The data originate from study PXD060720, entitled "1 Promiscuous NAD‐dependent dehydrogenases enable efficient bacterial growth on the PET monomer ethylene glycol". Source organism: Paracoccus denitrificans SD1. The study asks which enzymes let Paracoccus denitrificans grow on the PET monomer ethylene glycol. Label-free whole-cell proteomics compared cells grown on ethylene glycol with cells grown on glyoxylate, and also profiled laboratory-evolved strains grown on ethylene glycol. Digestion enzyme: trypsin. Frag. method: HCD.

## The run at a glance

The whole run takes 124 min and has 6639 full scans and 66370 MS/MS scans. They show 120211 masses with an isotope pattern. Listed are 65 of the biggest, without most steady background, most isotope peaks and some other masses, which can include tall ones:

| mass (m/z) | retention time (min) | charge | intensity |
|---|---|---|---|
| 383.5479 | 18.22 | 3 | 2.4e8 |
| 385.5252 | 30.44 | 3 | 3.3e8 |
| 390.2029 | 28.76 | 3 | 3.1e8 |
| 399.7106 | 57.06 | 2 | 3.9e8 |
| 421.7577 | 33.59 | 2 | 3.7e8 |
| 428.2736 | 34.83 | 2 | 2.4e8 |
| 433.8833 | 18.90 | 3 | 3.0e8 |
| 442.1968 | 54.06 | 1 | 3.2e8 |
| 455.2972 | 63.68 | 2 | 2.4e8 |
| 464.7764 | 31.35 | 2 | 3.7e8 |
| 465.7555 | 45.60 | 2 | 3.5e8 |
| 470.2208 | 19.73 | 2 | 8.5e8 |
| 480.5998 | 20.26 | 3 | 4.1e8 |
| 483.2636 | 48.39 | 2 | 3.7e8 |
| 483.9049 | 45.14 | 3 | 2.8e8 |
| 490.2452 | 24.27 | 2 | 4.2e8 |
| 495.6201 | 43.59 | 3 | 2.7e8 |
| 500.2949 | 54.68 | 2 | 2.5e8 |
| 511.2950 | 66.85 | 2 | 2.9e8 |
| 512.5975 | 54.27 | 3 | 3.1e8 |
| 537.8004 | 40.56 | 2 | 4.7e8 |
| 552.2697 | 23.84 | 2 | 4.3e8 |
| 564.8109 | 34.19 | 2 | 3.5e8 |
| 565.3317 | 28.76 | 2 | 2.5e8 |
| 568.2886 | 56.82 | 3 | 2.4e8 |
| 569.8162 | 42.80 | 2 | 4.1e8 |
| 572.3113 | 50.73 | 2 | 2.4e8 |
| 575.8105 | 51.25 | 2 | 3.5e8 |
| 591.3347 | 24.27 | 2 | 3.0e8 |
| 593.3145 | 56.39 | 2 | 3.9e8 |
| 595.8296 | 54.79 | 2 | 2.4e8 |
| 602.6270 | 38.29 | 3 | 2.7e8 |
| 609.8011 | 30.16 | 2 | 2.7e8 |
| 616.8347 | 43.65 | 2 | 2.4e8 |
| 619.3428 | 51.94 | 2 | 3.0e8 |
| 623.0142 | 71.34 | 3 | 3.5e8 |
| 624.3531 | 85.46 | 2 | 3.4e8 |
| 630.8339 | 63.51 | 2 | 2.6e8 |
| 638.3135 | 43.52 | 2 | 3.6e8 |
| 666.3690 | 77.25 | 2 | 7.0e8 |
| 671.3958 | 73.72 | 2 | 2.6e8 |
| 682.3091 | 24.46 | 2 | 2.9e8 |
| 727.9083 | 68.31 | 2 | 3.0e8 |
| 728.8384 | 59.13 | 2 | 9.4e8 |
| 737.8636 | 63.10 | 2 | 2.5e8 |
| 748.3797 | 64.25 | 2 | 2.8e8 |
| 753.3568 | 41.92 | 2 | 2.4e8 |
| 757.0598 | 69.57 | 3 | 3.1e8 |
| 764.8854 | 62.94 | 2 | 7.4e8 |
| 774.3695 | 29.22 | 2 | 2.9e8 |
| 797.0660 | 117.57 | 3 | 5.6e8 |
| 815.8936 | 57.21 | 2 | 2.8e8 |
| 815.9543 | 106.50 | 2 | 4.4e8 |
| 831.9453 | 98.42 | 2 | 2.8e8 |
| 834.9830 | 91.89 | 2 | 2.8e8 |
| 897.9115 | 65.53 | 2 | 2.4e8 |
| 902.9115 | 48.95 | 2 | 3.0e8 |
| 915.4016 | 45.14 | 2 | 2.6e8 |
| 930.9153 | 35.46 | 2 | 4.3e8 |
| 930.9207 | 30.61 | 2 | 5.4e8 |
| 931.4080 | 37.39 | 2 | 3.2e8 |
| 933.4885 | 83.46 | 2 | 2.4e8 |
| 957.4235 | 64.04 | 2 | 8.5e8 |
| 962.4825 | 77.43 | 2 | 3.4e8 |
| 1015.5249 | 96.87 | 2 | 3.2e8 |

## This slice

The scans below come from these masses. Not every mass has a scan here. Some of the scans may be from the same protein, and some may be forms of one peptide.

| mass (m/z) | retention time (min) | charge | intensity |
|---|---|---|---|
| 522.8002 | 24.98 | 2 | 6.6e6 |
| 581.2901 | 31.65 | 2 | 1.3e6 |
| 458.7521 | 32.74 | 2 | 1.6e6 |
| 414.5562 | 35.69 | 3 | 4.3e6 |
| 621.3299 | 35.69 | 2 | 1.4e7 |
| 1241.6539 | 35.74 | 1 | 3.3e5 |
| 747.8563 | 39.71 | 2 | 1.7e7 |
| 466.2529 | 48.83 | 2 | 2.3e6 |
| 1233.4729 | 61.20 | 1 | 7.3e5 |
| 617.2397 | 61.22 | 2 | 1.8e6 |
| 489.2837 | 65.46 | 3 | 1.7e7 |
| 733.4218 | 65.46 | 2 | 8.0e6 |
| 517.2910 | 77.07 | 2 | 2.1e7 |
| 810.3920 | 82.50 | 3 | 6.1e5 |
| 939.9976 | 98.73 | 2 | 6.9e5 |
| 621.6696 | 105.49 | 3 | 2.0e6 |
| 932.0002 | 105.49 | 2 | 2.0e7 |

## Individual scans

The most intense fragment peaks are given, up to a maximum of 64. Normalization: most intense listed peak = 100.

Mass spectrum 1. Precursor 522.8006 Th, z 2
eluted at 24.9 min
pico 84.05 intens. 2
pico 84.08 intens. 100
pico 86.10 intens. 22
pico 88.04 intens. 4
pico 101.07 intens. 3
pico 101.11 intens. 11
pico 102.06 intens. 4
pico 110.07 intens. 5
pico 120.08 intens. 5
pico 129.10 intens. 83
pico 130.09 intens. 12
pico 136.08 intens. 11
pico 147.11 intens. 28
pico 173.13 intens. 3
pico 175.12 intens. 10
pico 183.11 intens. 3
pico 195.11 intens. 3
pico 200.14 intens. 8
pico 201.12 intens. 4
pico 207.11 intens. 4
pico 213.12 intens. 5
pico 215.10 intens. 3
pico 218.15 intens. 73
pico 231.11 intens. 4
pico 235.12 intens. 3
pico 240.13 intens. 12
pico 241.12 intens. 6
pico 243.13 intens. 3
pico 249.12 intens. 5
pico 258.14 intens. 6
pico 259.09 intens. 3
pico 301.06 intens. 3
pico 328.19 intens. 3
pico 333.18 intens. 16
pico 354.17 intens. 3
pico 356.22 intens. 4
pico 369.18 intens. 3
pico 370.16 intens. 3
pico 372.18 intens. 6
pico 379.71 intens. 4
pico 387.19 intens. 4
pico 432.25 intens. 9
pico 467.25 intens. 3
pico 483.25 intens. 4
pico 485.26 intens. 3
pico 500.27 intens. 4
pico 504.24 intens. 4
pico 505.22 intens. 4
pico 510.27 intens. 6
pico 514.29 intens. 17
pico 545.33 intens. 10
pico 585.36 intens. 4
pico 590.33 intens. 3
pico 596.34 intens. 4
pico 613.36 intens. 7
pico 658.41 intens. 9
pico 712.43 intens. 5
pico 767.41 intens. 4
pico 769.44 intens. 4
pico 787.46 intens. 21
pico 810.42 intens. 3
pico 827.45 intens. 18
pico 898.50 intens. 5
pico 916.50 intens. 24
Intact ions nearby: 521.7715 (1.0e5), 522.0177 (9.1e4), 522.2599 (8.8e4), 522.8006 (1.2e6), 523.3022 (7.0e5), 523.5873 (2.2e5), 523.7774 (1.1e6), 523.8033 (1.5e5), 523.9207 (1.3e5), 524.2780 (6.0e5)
Ion assignments:
imm(E-H2O) 84.05
imm(K-NH3) 84.08
imm(L/I) 86.10
imm(D) 88.04
a1 101.11
imm(E) 102.06
y1-H2O 129.10
y1-NH3 130.09
y1 147.11
y2-H2O 200.14
y2-NH3 201.12
int. VD 215.10
y2 218.15
b2-H2O 240.13
b2-NH3 241.12
int. EL 243.13
b2 258.14
int. EE 259.09
int. LVD 328.19
y3 333.18
int. EEL-H2O 354.17
int. ELL 356.22
b3-H2O 369.18
b3-NH3 370.16
int. EEL 372.18
b3 387.19
y4 432.25
b4-NH3 483.25
int. EELL 485.26
b4 500.27
parent-NH3^2 514.29
y5 545.33
a5 585.36
b5 613.36
y6 658.41
b6 712.43
y7-H2O 769.44
y7 787.46
b7-NH3 810.42
b7 827.45
b8 898.50
y8 916.50
Candidate: KEELLVDAK
Estimated probability: 99%

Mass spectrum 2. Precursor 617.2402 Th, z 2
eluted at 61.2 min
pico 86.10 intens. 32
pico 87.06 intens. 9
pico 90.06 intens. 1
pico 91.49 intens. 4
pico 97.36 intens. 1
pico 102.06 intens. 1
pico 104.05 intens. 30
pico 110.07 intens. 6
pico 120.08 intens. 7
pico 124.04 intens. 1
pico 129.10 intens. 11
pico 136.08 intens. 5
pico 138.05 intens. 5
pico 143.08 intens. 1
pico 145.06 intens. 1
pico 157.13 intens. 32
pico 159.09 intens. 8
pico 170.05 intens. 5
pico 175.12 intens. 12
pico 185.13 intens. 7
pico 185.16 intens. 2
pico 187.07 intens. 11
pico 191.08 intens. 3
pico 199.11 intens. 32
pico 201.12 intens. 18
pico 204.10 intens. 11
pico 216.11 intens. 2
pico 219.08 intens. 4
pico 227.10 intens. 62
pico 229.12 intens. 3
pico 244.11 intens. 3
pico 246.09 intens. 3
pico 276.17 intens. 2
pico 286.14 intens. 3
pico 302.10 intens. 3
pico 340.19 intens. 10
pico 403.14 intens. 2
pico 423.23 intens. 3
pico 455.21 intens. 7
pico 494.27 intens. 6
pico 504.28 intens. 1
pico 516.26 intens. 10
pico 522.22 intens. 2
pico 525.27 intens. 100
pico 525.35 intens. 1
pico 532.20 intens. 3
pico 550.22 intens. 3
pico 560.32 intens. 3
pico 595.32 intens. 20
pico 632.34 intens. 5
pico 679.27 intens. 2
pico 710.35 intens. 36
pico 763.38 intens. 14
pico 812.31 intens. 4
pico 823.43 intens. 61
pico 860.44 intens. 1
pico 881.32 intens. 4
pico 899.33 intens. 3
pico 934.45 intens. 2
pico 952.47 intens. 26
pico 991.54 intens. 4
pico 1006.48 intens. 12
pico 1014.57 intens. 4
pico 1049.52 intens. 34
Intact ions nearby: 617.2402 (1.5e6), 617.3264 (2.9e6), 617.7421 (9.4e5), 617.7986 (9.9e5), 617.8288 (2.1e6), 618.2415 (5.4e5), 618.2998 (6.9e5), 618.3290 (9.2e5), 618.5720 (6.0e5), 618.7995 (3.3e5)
Ion assignments:
imm(N) 87.06
y1 90.06
imm(E) 102.06
imm(M) 104.05
imm(F) 120.08
y2-NH3 187.07
y2 204.10
b4 403.14
a5 522.22
b5-H2O 532.20
b5 550.22
b6-H2O 679.27
b7 812.31
b8-H2O 881.32
b8 899.33
Candidate: TN(+0.98)GEFFDSMNA
Estimated probability: 85%

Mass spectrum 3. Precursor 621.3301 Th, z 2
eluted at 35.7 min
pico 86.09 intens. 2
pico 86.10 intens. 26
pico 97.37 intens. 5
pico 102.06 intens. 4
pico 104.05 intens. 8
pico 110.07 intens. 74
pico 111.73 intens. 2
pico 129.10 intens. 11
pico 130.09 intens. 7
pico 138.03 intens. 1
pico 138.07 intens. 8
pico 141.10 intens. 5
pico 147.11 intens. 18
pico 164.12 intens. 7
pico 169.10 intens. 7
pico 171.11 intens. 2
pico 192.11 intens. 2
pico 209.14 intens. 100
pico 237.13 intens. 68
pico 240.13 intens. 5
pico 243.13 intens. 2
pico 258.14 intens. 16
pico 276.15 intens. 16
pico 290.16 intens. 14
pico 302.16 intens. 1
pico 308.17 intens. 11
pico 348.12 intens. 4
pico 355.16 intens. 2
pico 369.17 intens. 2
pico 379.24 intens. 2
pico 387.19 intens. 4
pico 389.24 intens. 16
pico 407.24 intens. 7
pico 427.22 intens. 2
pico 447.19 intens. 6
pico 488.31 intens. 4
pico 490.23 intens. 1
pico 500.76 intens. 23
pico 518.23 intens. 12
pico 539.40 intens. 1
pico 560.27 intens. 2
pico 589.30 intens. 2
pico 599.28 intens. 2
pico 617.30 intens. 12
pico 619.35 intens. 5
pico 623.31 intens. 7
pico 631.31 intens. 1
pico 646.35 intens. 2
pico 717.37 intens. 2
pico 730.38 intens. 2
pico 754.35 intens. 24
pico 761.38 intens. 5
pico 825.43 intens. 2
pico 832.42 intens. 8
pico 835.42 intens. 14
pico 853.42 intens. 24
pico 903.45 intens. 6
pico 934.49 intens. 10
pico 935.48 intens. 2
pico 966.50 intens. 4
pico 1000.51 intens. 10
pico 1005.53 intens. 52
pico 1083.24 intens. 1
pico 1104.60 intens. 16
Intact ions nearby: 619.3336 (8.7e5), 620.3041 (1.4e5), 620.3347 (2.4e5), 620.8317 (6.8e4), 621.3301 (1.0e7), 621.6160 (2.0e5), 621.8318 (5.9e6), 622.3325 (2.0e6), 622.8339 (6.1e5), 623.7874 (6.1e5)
Ion assignments:
imm(L/I) 86.10
imm(E) 102.06
imm(M) 104.05
imm(H) 110.07
y1-H2O 129.10
y1-NH3 130.09
y1 147.11
int. VA 171.11
a2 209.14
b2 237.13
int. IE 243.13
y2-H2O 258.14
y2 276.15
b3-H2O 290.16
b3 308.17
int. SEM 348.12
a4 379.24
int. AVSE 387.19
y3 389.24
b4 407.24
b8^2 427.22
int. VSEM 447.19
y4 488.31
y5 619.35
b6 623.31
y6-H2O 730.38
b7 754.35
a8 825.43
y7 835.42
b8 853.42
y8 934.49
b9 966.50
y9 1005.53
y10 1104.60
Candidate: HVAVSEMVIEK
Estimated probability: 99%
Likely co-fragmented peptide: AGLPAADGETLAR, charge 2, m/z 621.33; its peaks: y6 646.35, y7 761.38, y9 903.45, y10 1000.51

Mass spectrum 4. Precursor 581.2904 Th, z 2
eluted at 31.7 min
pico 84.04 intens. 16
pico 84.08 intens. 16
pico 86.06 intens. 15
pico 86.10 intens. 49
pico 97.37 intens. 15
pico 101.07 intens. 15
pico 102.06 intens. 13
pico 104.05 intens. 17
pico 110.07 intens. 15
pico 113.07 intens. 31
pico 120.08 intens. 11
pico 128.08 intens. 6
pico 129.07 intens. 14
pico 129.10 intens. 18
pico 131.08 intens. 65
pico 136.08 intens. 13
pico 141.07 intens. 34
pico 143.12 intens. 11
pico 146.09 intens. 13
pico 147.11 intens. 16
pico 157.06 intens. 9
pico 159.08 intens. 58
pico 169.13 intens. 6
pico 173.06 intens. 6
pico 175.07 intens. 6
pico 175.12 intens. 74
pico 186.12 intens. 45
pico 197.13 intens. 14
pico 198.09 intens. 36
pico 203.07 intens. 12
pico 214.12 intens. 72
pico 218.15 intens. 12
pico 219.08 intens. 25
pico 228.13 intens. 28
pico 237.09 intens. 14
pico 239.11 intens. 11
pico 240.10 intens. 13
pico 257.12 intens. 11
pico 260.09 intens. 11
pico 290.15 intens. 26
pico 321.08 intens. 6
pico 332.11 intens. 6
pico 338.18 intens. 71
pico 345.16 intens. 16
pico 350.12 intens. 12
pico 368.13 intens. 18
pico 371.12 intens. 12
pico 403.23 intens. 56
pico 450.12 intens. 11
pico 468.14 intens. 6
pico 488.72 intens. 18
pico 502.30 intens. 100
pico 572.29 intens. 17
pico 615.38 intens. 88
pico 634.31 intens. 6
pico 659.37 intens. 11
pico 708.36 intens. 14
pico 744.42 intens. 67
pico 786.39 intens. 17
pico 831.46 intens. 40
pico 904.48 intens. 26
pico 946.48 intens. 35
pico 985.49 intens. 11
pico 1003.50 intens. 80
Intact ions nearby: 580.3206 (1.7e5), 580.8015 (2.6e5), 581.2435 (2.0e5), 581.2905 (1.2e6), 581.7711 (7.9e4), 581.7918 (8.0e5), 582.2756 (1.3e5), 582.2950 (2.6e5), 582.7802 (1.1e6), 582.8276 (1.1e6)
Ion assignments:
imm(E-H2O) 84.04
imm(L/I) 86.10
imm(E) 102.06
a2 131.08
b2-H2O 141.07
b2 159.08
int. GN(+0.98) 173.06
int. N(+0.98)S-CO 175.07
y1 175.12
b3-H2O 198.09
int. N(+0.98)S 203.07
int. GN(+0.98)S 260.09
y2 290.15
int. N(+0.98)SE 332.11
y3 403.23
y4 502.30
parent-H2O^2 572.29
y5 615.38
y6 744.42
y7 831.46
y8 946.48
y9-H2O 985.49
y9 1003.50
Candidate: GTGN(+0.98)SEIVLDR
Estimated probability: 99%

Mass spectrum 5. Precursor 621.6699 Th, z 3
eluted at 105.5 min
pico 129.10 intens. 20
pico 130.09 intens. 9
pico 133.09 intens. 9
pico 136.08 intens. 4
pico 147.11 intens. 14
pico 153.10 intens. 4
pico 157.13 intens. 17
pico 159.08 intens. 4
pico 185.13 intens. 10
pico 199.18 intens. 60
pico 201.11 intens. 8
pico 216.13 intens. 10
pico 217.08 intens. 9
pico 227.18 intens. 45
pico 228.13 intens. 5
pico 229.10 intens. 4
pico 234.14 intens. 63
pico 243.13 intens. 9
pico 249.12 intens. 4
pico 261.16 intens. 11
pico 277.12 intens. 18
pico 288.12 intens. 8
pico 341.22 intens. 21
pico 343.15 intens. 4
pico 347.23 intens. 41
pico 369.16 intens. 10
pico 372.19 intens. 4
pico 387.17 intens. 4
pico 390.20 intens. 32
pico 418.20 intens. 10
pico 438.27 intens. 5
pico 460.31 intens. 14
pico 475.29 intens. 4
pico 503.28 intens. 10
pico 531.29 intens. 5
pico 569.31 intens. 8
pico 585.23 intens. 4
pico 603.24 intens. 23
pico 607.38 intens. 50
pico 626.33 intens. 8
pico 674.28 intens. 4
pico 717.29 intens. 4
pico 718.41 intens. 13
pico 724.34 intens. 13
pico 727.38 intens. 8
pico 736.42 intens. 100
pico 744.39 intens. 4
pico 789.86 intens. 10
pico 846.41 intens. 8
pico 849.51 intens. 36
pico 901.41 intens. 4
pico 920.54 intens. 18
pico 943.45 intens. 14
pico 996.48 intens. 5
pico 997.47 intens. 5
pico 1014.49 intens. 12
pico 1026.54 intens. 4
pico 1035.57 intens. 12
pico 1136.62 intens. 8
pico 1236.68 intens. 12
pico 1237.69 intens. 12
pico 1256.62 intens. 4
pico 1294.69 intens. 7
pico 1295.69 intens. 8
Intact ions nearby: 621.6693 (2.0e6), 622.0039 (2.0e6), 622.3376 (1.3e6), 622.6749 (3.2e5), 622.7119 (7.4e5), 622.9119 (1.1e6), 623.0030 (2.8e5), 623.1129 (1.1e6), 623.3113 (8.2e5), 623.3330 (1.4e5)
Ion assignments:
y1-H2O 129.10
y1-NH3 130.09
y1 147.11
int. AI-CO 157.13
int. GT 159.08
int. AI 185.13
a2 199.18
int. PM-CO 201.11
y2-H2O 216.13
int. TD 217.08
b2 227.18
int. LN 228.13
int. PM 229.10
y2 234.14
int. IE 243.13
int. EF-CO 249.12
int. FL 261.16
int. EF 277.12
int. TDA 288.12
b3 341.22
int. NPM 343.15
y3 347.23
int. IEF-H2O 372.19
int. PMGT 387.17
int. IEF 390.20
b4 438.27
y4 460.31
int. IEFL 503.28
b5 569.31
int. PMGTTD 603.24
y5 607.38
b6 626.33
y6-H2O 718.41
b7 727.38
y6 736.42
y7 849.51
y8 920.54
b9 943.45
b10-H2O 996.48
b10-NH3 997.47
b10 1014.49
y9 1035.57
y10 1136.62
b12 1256.62
y12 1294.69
y12 iso1 1295.69
Candidate: ILNPMGTTDAIEFLISK
Estimated probability: 99%

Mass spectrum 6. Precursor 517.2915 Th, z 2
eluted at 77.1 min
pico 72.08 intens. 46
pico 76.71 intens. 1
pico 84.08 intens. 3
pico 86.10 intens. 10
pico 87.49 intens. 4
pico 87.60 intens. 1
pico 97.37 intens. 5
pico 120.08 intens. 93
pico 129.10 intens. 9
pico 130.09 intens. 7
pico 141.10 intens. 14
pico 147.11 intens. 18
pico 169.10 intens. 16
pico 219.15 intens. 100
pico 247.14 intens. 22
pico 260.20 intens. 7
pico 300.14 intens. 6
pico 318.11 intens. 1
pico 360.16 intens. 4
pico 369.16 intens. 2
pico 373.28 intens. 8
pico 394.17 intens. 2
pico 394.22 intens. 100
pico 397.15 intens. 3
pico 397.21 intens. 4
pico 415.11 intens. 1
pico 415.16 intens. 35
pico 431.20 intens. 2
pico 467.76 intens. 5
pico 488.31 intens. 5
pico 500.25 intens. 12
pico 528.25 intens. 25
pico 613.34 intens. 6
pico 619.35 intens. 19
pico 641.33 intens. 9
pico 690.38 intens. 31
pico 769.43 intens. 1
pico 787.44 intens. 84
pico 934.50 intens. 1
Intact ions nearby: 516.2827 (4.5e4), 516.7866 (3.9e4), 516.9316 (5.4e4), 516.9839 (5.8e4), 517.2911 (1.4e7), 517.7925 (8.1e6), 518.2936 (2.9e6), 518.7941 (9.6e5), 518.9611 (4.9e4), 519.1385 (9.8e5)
Ion assignments:
imm(V) 72.08
imm(K-NH3) 84.08
imm(L/I) 86.10
imm(F) 120.08
y1-H2O 129.10
y1-NH3 130.09
int. PA-CO 141.10
y1 147.11
int. PA 169.10
a2 219.15
b2 247.14
y2 260.20
int. PAM 300.14
int. AMD 318.11
int. MDI 360.16
y3 373.28
y7^2 394.22
int. PAMD 415.16
int. AMDI 431.20
y8^2 467.76
y4 488.31
int. PAMDI 528.25
y5 619.35
int. PAMDIL 641.33
y6 690.38
y7-H2O 769.43
y7 787.44
y8 934.50
Candidate: VFPAMDILK
Estimated probability: 99%

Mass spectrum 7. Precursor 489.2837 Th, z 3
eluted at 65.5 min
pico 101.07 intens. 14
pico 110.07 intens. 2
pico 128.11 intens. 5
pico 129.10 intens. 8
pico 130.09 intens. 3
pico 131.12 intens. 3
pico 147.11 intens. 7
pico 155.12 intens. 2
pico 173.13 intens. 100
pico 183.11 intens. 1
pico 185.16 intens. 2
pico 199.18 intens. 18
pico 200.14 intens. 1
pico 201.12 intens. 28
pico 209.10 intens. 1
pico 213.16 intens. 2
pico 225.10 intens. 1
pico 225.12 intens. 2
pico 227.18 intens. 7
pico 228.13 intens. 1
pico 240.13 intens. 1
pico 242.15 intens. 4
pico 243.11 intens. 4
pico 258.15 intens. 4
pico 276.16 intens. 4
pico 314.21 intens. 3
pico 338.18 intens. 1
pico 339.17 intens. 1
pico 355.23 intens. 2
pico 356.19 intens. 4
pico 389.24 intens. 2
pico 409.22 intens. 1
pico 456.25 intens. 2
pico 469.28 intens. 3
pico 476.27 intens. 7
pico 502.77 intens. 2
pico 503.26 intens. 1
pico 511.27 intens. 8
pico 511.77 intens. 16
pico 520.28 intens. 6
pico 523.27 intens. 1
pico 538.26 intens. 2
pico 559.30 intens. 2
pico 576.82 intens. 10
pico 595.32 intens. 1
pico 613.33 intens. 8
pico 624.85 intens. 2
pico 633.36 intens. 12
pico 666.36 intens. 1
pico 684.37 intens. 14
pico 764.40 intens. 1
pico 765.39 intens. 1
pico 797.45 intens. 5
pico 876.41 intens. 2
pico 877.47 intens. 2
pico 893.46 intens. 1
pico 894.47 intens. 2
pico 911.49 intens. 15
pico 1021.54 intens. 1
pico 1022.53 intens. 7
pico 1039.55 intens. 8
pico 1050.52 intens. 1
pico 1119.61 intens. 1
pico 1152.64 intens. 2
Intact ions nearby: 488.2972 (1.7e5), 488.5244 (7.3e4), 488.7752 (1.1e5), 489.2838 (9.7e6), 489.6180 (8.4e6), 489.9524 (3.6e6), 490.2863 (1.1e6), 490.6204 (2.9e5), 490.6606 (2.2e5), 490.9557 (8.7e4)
Ion assignments:
imm(Q) 101.07
imm(H) 110.07
y1-H2O 129.10
y1-NH3 130.09
y1 147.11
a2 173.13
b2-H2O 183.11
int. VL-CO 185.16
int. LL-CO 199.18
int. NI-CO 200.14
b2 201.12
int. AH 209.10
int. VL 213.16
int. HS 225.10
int. LL 227.18
int. NI 228.13
int. LQ 242.15
int. QN 243.11
y2-H2O 258.15
y2 276.16
b3 314.21
int. HSI 338.18
int. LLQ 355.23
int. LQN 356.19
y3 389.24
int. IAHS 409.22
y8^2 456.25
int. LLQN 469.28
y4 476.27
y9-H2O^2 511.27
y9-NH3^2 511.77
y9^2 520.28
y10^2 576.82
y5-H2O 595.32
y5 613.33
y11-NH3^2 624.85
y11^2 633.36
y6-H2O 666.36
y6 684.37
y7 797.45
y8-NH3 894.47
y8 911.49
y9-H2O 1021.54
y9-NH3 1022.53
y9 1039.55
y10 1152.64
Candidate: TVLLQNIAHSIEK
Estimated probability: 99%

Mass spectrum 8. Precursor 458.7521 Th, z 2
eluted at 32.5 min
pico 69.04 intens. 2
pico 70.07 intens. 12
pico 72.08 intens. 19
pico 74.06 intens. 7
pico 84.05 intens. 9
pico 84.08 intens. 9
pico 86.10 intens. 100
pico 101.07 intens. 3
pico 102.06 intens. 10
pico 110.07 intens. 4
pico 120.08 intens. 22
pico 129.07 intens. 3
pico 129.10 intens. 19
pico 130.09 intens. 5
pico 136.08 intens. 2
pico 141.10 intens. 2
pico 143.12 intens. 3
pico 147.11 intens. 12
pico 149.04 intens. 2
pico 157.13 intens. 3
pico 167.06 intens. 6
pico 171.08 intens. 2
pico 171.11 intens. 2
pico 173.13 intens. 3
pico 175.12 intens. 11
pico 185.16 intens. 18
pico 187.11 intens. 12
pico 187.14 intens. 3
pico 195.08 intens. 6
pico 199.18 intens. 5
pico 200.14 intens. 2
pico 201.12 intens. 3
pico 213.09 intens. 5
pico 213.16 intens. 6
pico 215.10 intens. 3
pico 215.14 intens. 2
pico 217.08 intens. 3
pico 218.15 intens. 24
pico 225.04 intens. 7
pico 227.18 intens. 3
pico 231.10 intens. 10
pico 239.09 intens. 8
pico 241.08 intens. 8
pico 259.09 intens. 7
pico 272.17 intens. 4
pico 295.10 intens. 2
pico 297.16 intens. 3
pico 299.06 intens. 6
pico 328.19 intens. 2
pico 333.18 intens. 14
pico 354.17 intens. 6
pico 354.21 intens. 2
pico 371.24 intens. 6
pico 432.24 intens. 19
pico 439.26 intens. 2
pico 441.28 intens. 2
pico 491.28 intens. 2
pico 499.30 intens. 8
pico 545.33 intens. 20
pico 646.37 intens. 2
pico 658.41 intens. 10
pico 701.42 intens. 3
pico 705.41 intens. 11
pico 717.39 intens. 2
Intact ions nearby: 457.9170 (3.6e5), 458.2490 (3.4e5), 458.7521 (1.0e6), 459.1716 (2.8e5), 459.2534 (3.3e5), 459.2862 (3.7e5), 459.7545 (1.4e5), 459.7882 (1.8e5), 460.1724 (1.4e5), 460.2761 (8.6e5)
Against scan 1, the neutral mass is about 128.10 Da lighter. Recurring here: scan 1's y1, y2, y3, y4, y5 and y6. Moved by the same mass: that scan's b3 to 259.09 (b2 here).
Ion assignments:
imm(V) 72.08
imm(E-H2O) 84.05
imm(K-NH3) 84.08
imm(L/I) 86.10
a1 102.06
y1-H2O 129.10
y1-NH3 130.09
y1 147.11
int. LV-CO 185.16
int. VD-CO 187.11
int. LL-CO 199.18
y2-H2O 200.14
y2-NH3 201.12
int. LV 213.16
int. VD 215.10
y2 218.15
int. LL 227.18
a2 231.10
b2-H2O 241.08
b2 259.09
int. LVD 328.19
y3 333.18
b3-H2O 354.17
y4 432.24
y5 545.33
y6 658.41
Candidate: EELLVDAK
Estimated probability: 99%

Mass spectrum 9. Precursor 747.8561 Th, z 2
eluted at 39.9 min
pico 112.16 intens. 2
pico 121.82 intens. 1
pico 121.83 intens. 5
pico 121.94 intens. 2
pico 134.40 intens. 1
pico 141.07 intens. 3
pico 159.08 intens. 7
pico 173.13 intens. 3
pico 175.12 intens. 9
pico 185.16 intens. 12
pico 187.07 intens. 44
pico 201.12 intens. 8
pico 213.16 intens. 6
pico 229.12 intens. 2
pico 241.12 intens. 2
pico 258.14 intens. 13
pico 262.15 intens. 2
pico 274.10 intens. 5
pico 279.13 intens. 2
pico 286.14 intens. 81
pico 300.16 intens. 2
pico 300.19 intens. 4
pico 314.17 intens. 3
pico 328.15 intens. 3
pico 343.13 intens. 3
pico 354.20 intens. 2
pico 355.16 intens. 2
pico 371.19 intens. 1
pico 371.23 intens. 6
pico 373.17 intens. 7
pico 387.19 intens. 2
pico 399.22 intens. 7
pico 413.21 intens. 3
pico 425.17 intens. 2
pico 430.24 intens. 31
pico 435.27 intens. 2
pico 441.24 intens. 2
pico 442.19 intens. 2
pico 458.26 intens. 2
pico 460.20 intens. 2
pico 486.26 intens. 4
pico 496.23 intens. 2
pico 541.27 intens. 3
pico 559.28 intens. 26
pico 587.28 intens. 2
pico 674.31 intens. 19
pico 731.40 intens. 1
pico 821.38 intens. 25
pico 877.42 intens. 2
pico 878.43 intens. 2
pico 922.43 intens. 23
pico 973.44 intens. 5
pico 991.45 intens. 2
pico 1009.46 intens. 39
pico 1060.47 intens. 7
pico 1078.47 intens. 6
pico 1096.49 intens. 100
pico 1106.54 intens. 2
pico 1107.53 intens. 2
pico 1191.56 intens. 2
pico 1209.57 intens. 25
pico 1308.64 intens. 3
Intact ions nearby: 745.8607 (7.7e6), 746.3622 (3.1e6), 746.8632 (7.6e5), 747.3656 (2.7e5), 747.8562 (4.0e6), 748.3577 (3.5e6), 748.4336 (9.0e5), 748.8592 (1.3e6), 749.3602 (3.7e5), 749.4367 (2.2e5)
Ion assignments:
a2 159.08
int. IS-CO 173.13
y1 175.12
int. VI-CO 185.16
b2 187.07
int. IS 201.12
int. VI 213.16
int. EV 229.12
a3 258.14
y2 262.15
b3 286.14
int. VIS 300.19
a4 371.23
b4 399.22
y4-NH3 413.21
y4 430.24
a5 458.26
b5 486.26
y9-H2O^2 496.23
y5-H2O 541.27
y5 559.28
y6 674.31
y7 821.38
y8 922.43
y9-H2O 991.45
y9 1009.46
y10-H2O 1078.47
y10 1096.49
y11-H2O 1191.56
y11 1209.57
y12 1308.64
Candidate: GEVISSTFDEPASR
Estimated probability: 99%

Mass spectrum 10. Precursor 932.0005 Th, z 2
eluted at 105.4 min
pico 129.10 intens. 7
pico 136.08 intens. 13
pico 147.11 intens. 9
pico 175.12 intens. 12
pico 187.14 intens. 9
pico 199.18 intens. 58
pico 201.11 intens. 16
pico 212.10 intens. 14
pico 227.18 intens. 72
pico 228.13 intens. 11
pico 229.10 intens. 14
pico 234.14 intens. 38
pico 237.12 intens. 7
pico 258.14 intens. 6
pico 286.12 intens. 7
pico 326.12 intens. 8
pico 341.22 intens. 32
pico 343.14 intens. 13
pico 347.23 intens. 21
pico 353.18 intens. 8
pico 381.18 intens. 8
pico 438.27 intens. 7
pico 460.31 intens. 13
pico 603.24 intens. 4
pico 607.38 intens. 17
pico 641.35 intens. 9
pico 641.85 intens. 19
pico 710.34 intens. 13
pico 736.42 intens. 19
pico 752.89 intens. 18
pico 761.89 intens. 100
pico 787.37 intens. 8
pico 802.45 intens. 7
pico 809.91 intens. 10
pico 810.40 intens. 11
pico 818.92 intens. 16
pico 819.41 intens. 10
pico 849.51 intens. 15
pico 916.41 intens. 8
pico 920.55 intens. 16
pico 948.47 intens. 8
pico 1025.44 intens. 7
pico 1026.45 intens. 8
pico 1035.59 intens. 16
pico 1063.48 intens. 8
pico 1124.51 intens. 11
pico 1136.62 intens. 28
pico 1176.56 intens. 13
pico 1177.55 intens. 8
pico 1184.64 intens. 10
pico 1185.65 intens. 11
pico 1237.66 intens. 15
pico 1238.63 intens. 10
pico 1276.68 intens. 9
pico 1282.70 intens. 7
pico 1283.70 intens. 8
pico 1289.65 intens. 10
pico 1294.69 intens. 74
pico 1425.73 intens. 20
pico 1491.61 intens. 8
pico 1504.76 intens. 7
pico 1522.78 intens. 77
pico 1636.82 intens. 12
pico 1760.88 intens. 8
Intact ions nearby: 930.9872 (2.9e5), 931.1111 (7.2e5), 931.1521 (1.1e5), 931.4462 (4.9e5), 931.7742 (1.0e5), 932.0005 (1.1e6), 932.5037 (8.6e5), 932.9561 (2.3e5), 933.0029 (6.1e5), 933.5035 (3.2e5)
Same neutral mass as scan 5, at another charge and at about the same time. Recurring here: scan 5's y3, y4, y5, y6, y7, y8, y10 and y12.
Ion assignments:
y1-H2O 129.10
y1 147.11
a2 199.18
int. PM-CO 201.11
int. NP 212.10
b2 227.18
int. LN 228.13
int. PM 229.10
y2 234.14
int. PMG 286.12
b3 341.22
int. NPM 343.14
y3 347.23
b4 438.27
y4 460.31
int. PMGTTD 603.24
y5 607.38
y6 736.42
y14-H2O^2 752.89
y14^2 761.89
y15-H2O^2 809.91
y7 849.51
y8 920.55
y10 1136.62
y11 1237.66
y12-H2O 1276.68
y12 1294.69
y13 1425.73
y14-H2O 1504.76
y14 1522.78
y15 1636.82
Candidate: ILNPMGTTDAIEFLISK
Estimated probability: 99%

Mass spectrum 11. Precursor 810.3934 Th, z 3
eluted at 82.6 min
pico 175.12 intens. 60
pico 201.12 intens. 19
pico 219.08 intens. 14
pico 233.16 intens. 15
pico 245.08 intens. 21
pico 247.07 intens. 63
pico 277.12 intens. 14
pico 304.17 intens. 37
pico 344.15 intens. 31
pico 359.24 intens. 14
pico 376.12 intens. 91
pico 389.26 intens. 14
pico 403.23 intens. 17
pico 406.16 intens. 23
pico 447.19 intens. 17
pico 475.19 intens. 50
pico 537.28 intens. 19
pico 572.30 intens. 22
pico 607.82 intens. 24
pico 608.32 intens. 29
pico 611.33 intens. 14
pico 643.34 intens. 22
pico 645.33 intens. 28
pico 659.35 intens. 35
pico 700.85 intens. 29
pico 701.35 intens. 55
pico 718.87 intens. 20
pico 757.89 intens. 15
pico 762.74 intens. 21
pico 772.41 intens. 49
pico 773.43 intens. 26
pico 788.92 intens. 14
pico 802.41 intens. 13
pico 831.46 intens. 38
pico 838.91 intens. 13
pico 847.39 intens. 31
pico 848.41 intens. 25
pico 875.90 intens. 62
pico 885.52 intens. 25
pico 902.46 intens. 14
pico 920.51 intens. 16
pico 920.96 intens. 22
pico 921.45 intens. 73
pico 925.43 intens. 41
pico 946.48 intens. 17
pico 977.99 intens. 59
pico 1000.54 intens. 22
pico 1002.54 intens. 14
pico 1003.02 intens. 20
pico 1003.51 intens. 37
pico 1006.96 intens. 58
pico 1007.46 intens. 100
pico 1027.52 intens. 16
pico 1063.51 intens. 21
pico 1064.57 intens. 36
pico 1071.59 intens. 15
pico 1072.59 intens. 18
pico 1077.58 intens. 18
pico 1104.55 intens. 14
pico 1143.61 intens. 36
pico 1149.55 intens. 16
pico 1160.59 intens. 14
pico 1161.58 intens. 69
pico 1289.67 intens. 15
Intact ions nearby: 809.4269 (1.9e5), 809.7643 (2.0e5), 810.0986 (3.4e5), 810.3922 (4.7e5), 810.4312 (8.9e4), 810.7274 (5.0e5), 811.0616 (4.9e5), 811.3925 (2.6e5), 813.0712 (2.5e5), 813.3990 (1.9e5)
Relative to scan 4, the neutral mass is about 1267.59 Da heavier. Shared peaks include scan 4's y1, y3, y7, y8 and y9.
Ion assignments:
y1 175.12
a2 219.08
b2 247.07
int. DEV 344.15
b3 376.12
y3 403.23
int. FEE 406.16
a4 447.19
b4 475.19
y11-H2O^2 572.30
y12^2 645.33
y13^2 718.87
y7 831.46
y15-H2O^2 838.91
y16^2 921.45
y8 946.48
y17^2 977.99
y9 1003.51
y18^2 1027.52
y10 1104.55
y20^2 1149.55
y11 1161.58
y12 1289.67
Candidate: MDEVIFEEFKGTGN(+0.98)SEIVLDR
Estimated probability: 90%

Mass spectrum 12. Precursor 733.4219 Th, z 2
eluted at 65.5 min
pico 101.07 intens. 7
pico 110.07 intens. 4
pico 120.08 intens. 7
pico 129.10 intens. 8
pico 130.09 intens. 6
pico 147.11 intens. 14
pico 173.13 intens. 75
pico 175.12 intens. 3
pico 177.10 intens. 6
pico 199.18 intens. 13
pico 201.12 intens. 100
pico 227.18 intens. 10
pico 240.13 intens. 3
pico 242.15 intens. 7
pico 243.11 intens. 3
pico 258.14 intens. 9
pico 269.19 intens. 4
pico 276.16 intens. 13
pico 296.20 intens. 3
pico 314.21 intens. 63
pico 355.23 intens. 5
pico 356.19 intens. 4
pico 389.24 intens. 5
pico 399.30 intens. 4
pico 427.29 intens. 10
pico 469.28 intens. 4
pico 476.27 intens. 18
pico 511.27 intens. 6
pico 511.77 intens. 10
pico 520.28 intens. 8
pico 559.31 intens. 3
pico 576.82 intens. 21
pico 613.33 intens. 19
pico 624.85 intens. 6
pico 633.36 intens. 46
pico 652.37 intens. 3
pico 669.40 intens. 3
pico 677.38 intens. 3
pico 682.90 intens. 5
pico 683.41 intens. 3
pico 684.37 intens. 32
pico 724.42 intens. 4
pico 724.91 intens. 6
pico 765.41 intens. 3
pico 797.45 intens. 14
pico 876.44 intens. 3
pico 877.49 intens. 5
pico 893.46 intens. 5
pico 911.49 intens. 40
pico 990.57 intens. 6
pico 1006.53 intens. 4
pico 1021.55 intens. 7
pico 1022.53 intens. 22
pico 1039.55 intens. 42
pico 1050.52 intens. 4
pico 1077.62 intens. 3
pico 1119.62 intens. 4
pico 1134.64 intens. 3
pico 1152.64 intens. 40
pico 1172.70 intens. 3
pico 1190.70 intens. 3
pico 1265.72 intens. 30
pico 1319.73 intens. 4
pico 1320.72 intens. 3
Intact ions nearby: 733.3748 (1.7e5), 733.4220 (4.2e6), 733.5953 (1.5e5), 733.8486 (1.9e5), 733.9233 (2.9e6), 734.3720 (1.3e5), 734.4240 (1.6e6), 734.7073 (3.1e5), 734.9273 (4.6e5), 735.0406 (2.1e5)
Same neutral mass as scan 7, in a different charge state and at about the same time. Recurring here: scan 7's y6, y7, y8, y9, y9^2, y10, y10^2 and y11^2.
Ion assignments:
imm(Q) 101.07
imm(H) 110.07
y1-H2O 129.10
y1-NH3 130.09
y1 147.11
a2 173.13
int. LL-CO 199.18
b2 201.12
int. LL 227.18
int. LQ 242.15
int. QN 243.11
y2-H2O 258.14
y2 276.16
b3-H2O 296.20
b3 314.21
int. LLQ 355.23
int. LQN 356.19
y3 389.24
a4 399.30
b4 427.29
int. LLQN 469.28
y4 476.27
y9-H2O^2 511.27
y9-NH3^2 511.77
y9^2 520.28
y10^2 576.82
y5 613.33
y11-NH3^2 624.85
y11^2 633.36
b6-NH3 652.37
b6 669.40
y12^2 682.90
y6 684.37
parent-H2O^2 724.42
parent-NH3^2 724.91
y7 797.45
y8 911.49
b9 990.57
y9-H2O 1021.55
y9-NH3 1022.53
y9 1039.55
y10 1152.64
b11 1190.70
y11 1265.72
b12 1319.73
Candidate: TVLLQNIAHSIEK
Estimated probability: 99%

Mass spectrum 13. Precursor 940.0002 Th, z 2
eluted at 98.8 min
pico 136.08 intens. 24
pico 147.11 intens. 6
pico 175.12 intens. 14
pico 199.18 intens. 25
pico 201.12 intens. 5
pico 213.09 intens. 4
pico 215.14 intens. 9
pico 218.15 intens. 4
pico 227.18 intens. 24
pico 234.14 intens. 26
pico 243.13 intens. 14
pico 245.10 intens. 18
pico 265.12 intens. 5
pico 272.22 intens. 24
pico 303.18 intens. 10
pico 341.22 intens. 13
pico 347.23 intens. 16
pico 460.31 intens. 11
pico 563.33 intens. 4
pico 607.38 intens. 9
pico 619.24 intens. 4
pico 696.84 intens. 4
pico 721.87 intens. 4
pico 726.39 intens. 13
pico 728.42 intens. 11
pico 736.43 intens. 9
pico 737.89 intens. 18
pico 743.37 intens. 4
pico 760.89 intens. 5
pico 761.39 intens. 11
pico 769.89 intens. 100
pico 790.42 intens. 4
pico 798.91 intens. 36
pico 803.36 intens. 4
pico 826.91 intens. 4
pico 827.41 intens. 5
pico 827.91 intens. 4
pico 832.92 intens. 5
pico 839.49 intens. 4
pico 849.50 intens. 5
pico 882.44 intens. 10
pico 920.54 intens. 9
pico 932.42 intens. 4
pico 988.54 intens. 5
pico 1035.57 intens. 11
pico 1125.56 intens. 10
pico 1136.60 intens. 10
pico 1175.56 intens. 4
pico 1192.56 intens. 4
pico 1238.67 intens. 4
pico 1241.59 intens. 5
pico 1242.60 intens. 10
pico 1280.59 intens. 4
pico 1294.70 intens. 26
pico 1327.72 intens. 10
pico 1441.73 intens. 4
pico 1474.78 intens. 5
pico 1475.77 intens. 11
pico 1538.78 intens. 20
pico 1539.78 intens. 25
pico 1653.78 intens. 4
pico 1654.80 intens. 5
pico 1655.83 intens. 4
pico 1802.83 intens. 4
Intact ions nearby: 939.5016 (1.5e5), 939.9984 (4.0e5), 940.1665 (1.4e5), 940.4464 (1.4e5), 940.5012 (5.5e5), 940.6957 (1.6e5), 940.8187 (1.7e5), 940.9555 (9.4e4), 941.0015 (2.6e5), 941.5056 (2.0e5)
Relative to scan 5, the neutral mass is about 16.00 Da heavier. The peaks in common include scan 5's y4, y5, y6, y7, y8, y9, y10 and y12. Shifted by that mass: that scan's b7 to 743.37.
Ion assignments:
y1 147.11
a2 199.18
int. IS 201.12
int. IE-CO 215.14
b2 227.18
y2 234.14
int. IE 243.13
int. PM(+15.99) 245.10
b3 341.22
y3 347.23
y4 460.31
y5 607.38
int. PM(+15.99)GTTD 619.24
y6 736.43
y14-CH4SO^2 737.89
b7 743.37
y14-H2O^2 760.89
y14-NH3^2 761.39
y14^2 769.89
y15^2 826.91
y15^2 iso1 827.41
y7 849.50
y8 920.54
y9 1035.57
b11-H2O 1125.56
y10 1136.60
y12 1294.70
y13 1441.73
y14-CH4SO 1474.78
y14 1538.78
y14 iso1 1539.78
Candidate: ILNPM(+15.99)GTTDAIEFLISK
Estimated probability: 99%

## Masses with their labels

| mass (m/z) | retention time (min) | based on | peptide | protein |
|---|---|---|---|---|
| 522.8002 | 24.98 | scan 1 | KEELLVDAK | rho |
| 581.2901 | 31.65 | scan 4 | GTGN(+0.98)SEIVLDR | rho |
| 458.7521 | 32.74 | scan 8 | EELLVDAK | rho |
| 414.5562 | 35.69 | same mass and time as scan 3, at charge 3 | HVAVSEMVIEK | rho |
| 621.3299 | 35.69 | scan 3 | HVAVSEMVIEK | rho |
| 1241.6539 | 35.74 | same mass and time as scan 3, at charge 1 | HVAVSEMVIEK | rho |
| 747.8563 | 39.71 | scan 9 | GEVISSTFDEPASR | rho |
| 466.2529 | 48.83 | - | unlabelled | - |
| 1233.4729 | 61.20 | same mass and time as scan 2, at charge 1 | TN(+0.98)GEFFDSMNA | rho |
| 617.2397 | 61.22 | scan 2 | TN(+0.98)GEFFDSMNA | rho |
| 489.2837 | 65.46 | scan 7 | TVLLQNIAHSIEK | rho |
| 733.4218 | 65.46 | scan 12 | TVLLQNIAHSIEK | rho |
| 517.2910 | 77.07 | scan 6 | VFPAMDILK | rho |
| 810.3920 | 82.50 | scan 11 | MDEVIFEEFKGTGN(+0.98)SEIVLDR | rho |
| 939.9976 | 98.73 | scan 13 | ILNPM(+15.99)GTTDAIEFLISK | rho |
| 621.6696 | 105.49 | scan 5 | ILNPMGTTDAIEFLISK | rho |
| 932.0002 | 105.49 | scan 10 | ILNPMGTTDAIEFLISK | rho |

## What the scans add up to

- Scans 1, 2, 3, 4, 5, 6, 7, 8, 9, 10, 11, 12 and 13: 10 peptides of Transcription termination factor Rho (rho, A1AXX5). These scans cover residues 201-213, 241-265, 343-363, 370-378, 383-391, 402-418 and 424-434 of its 434 residues.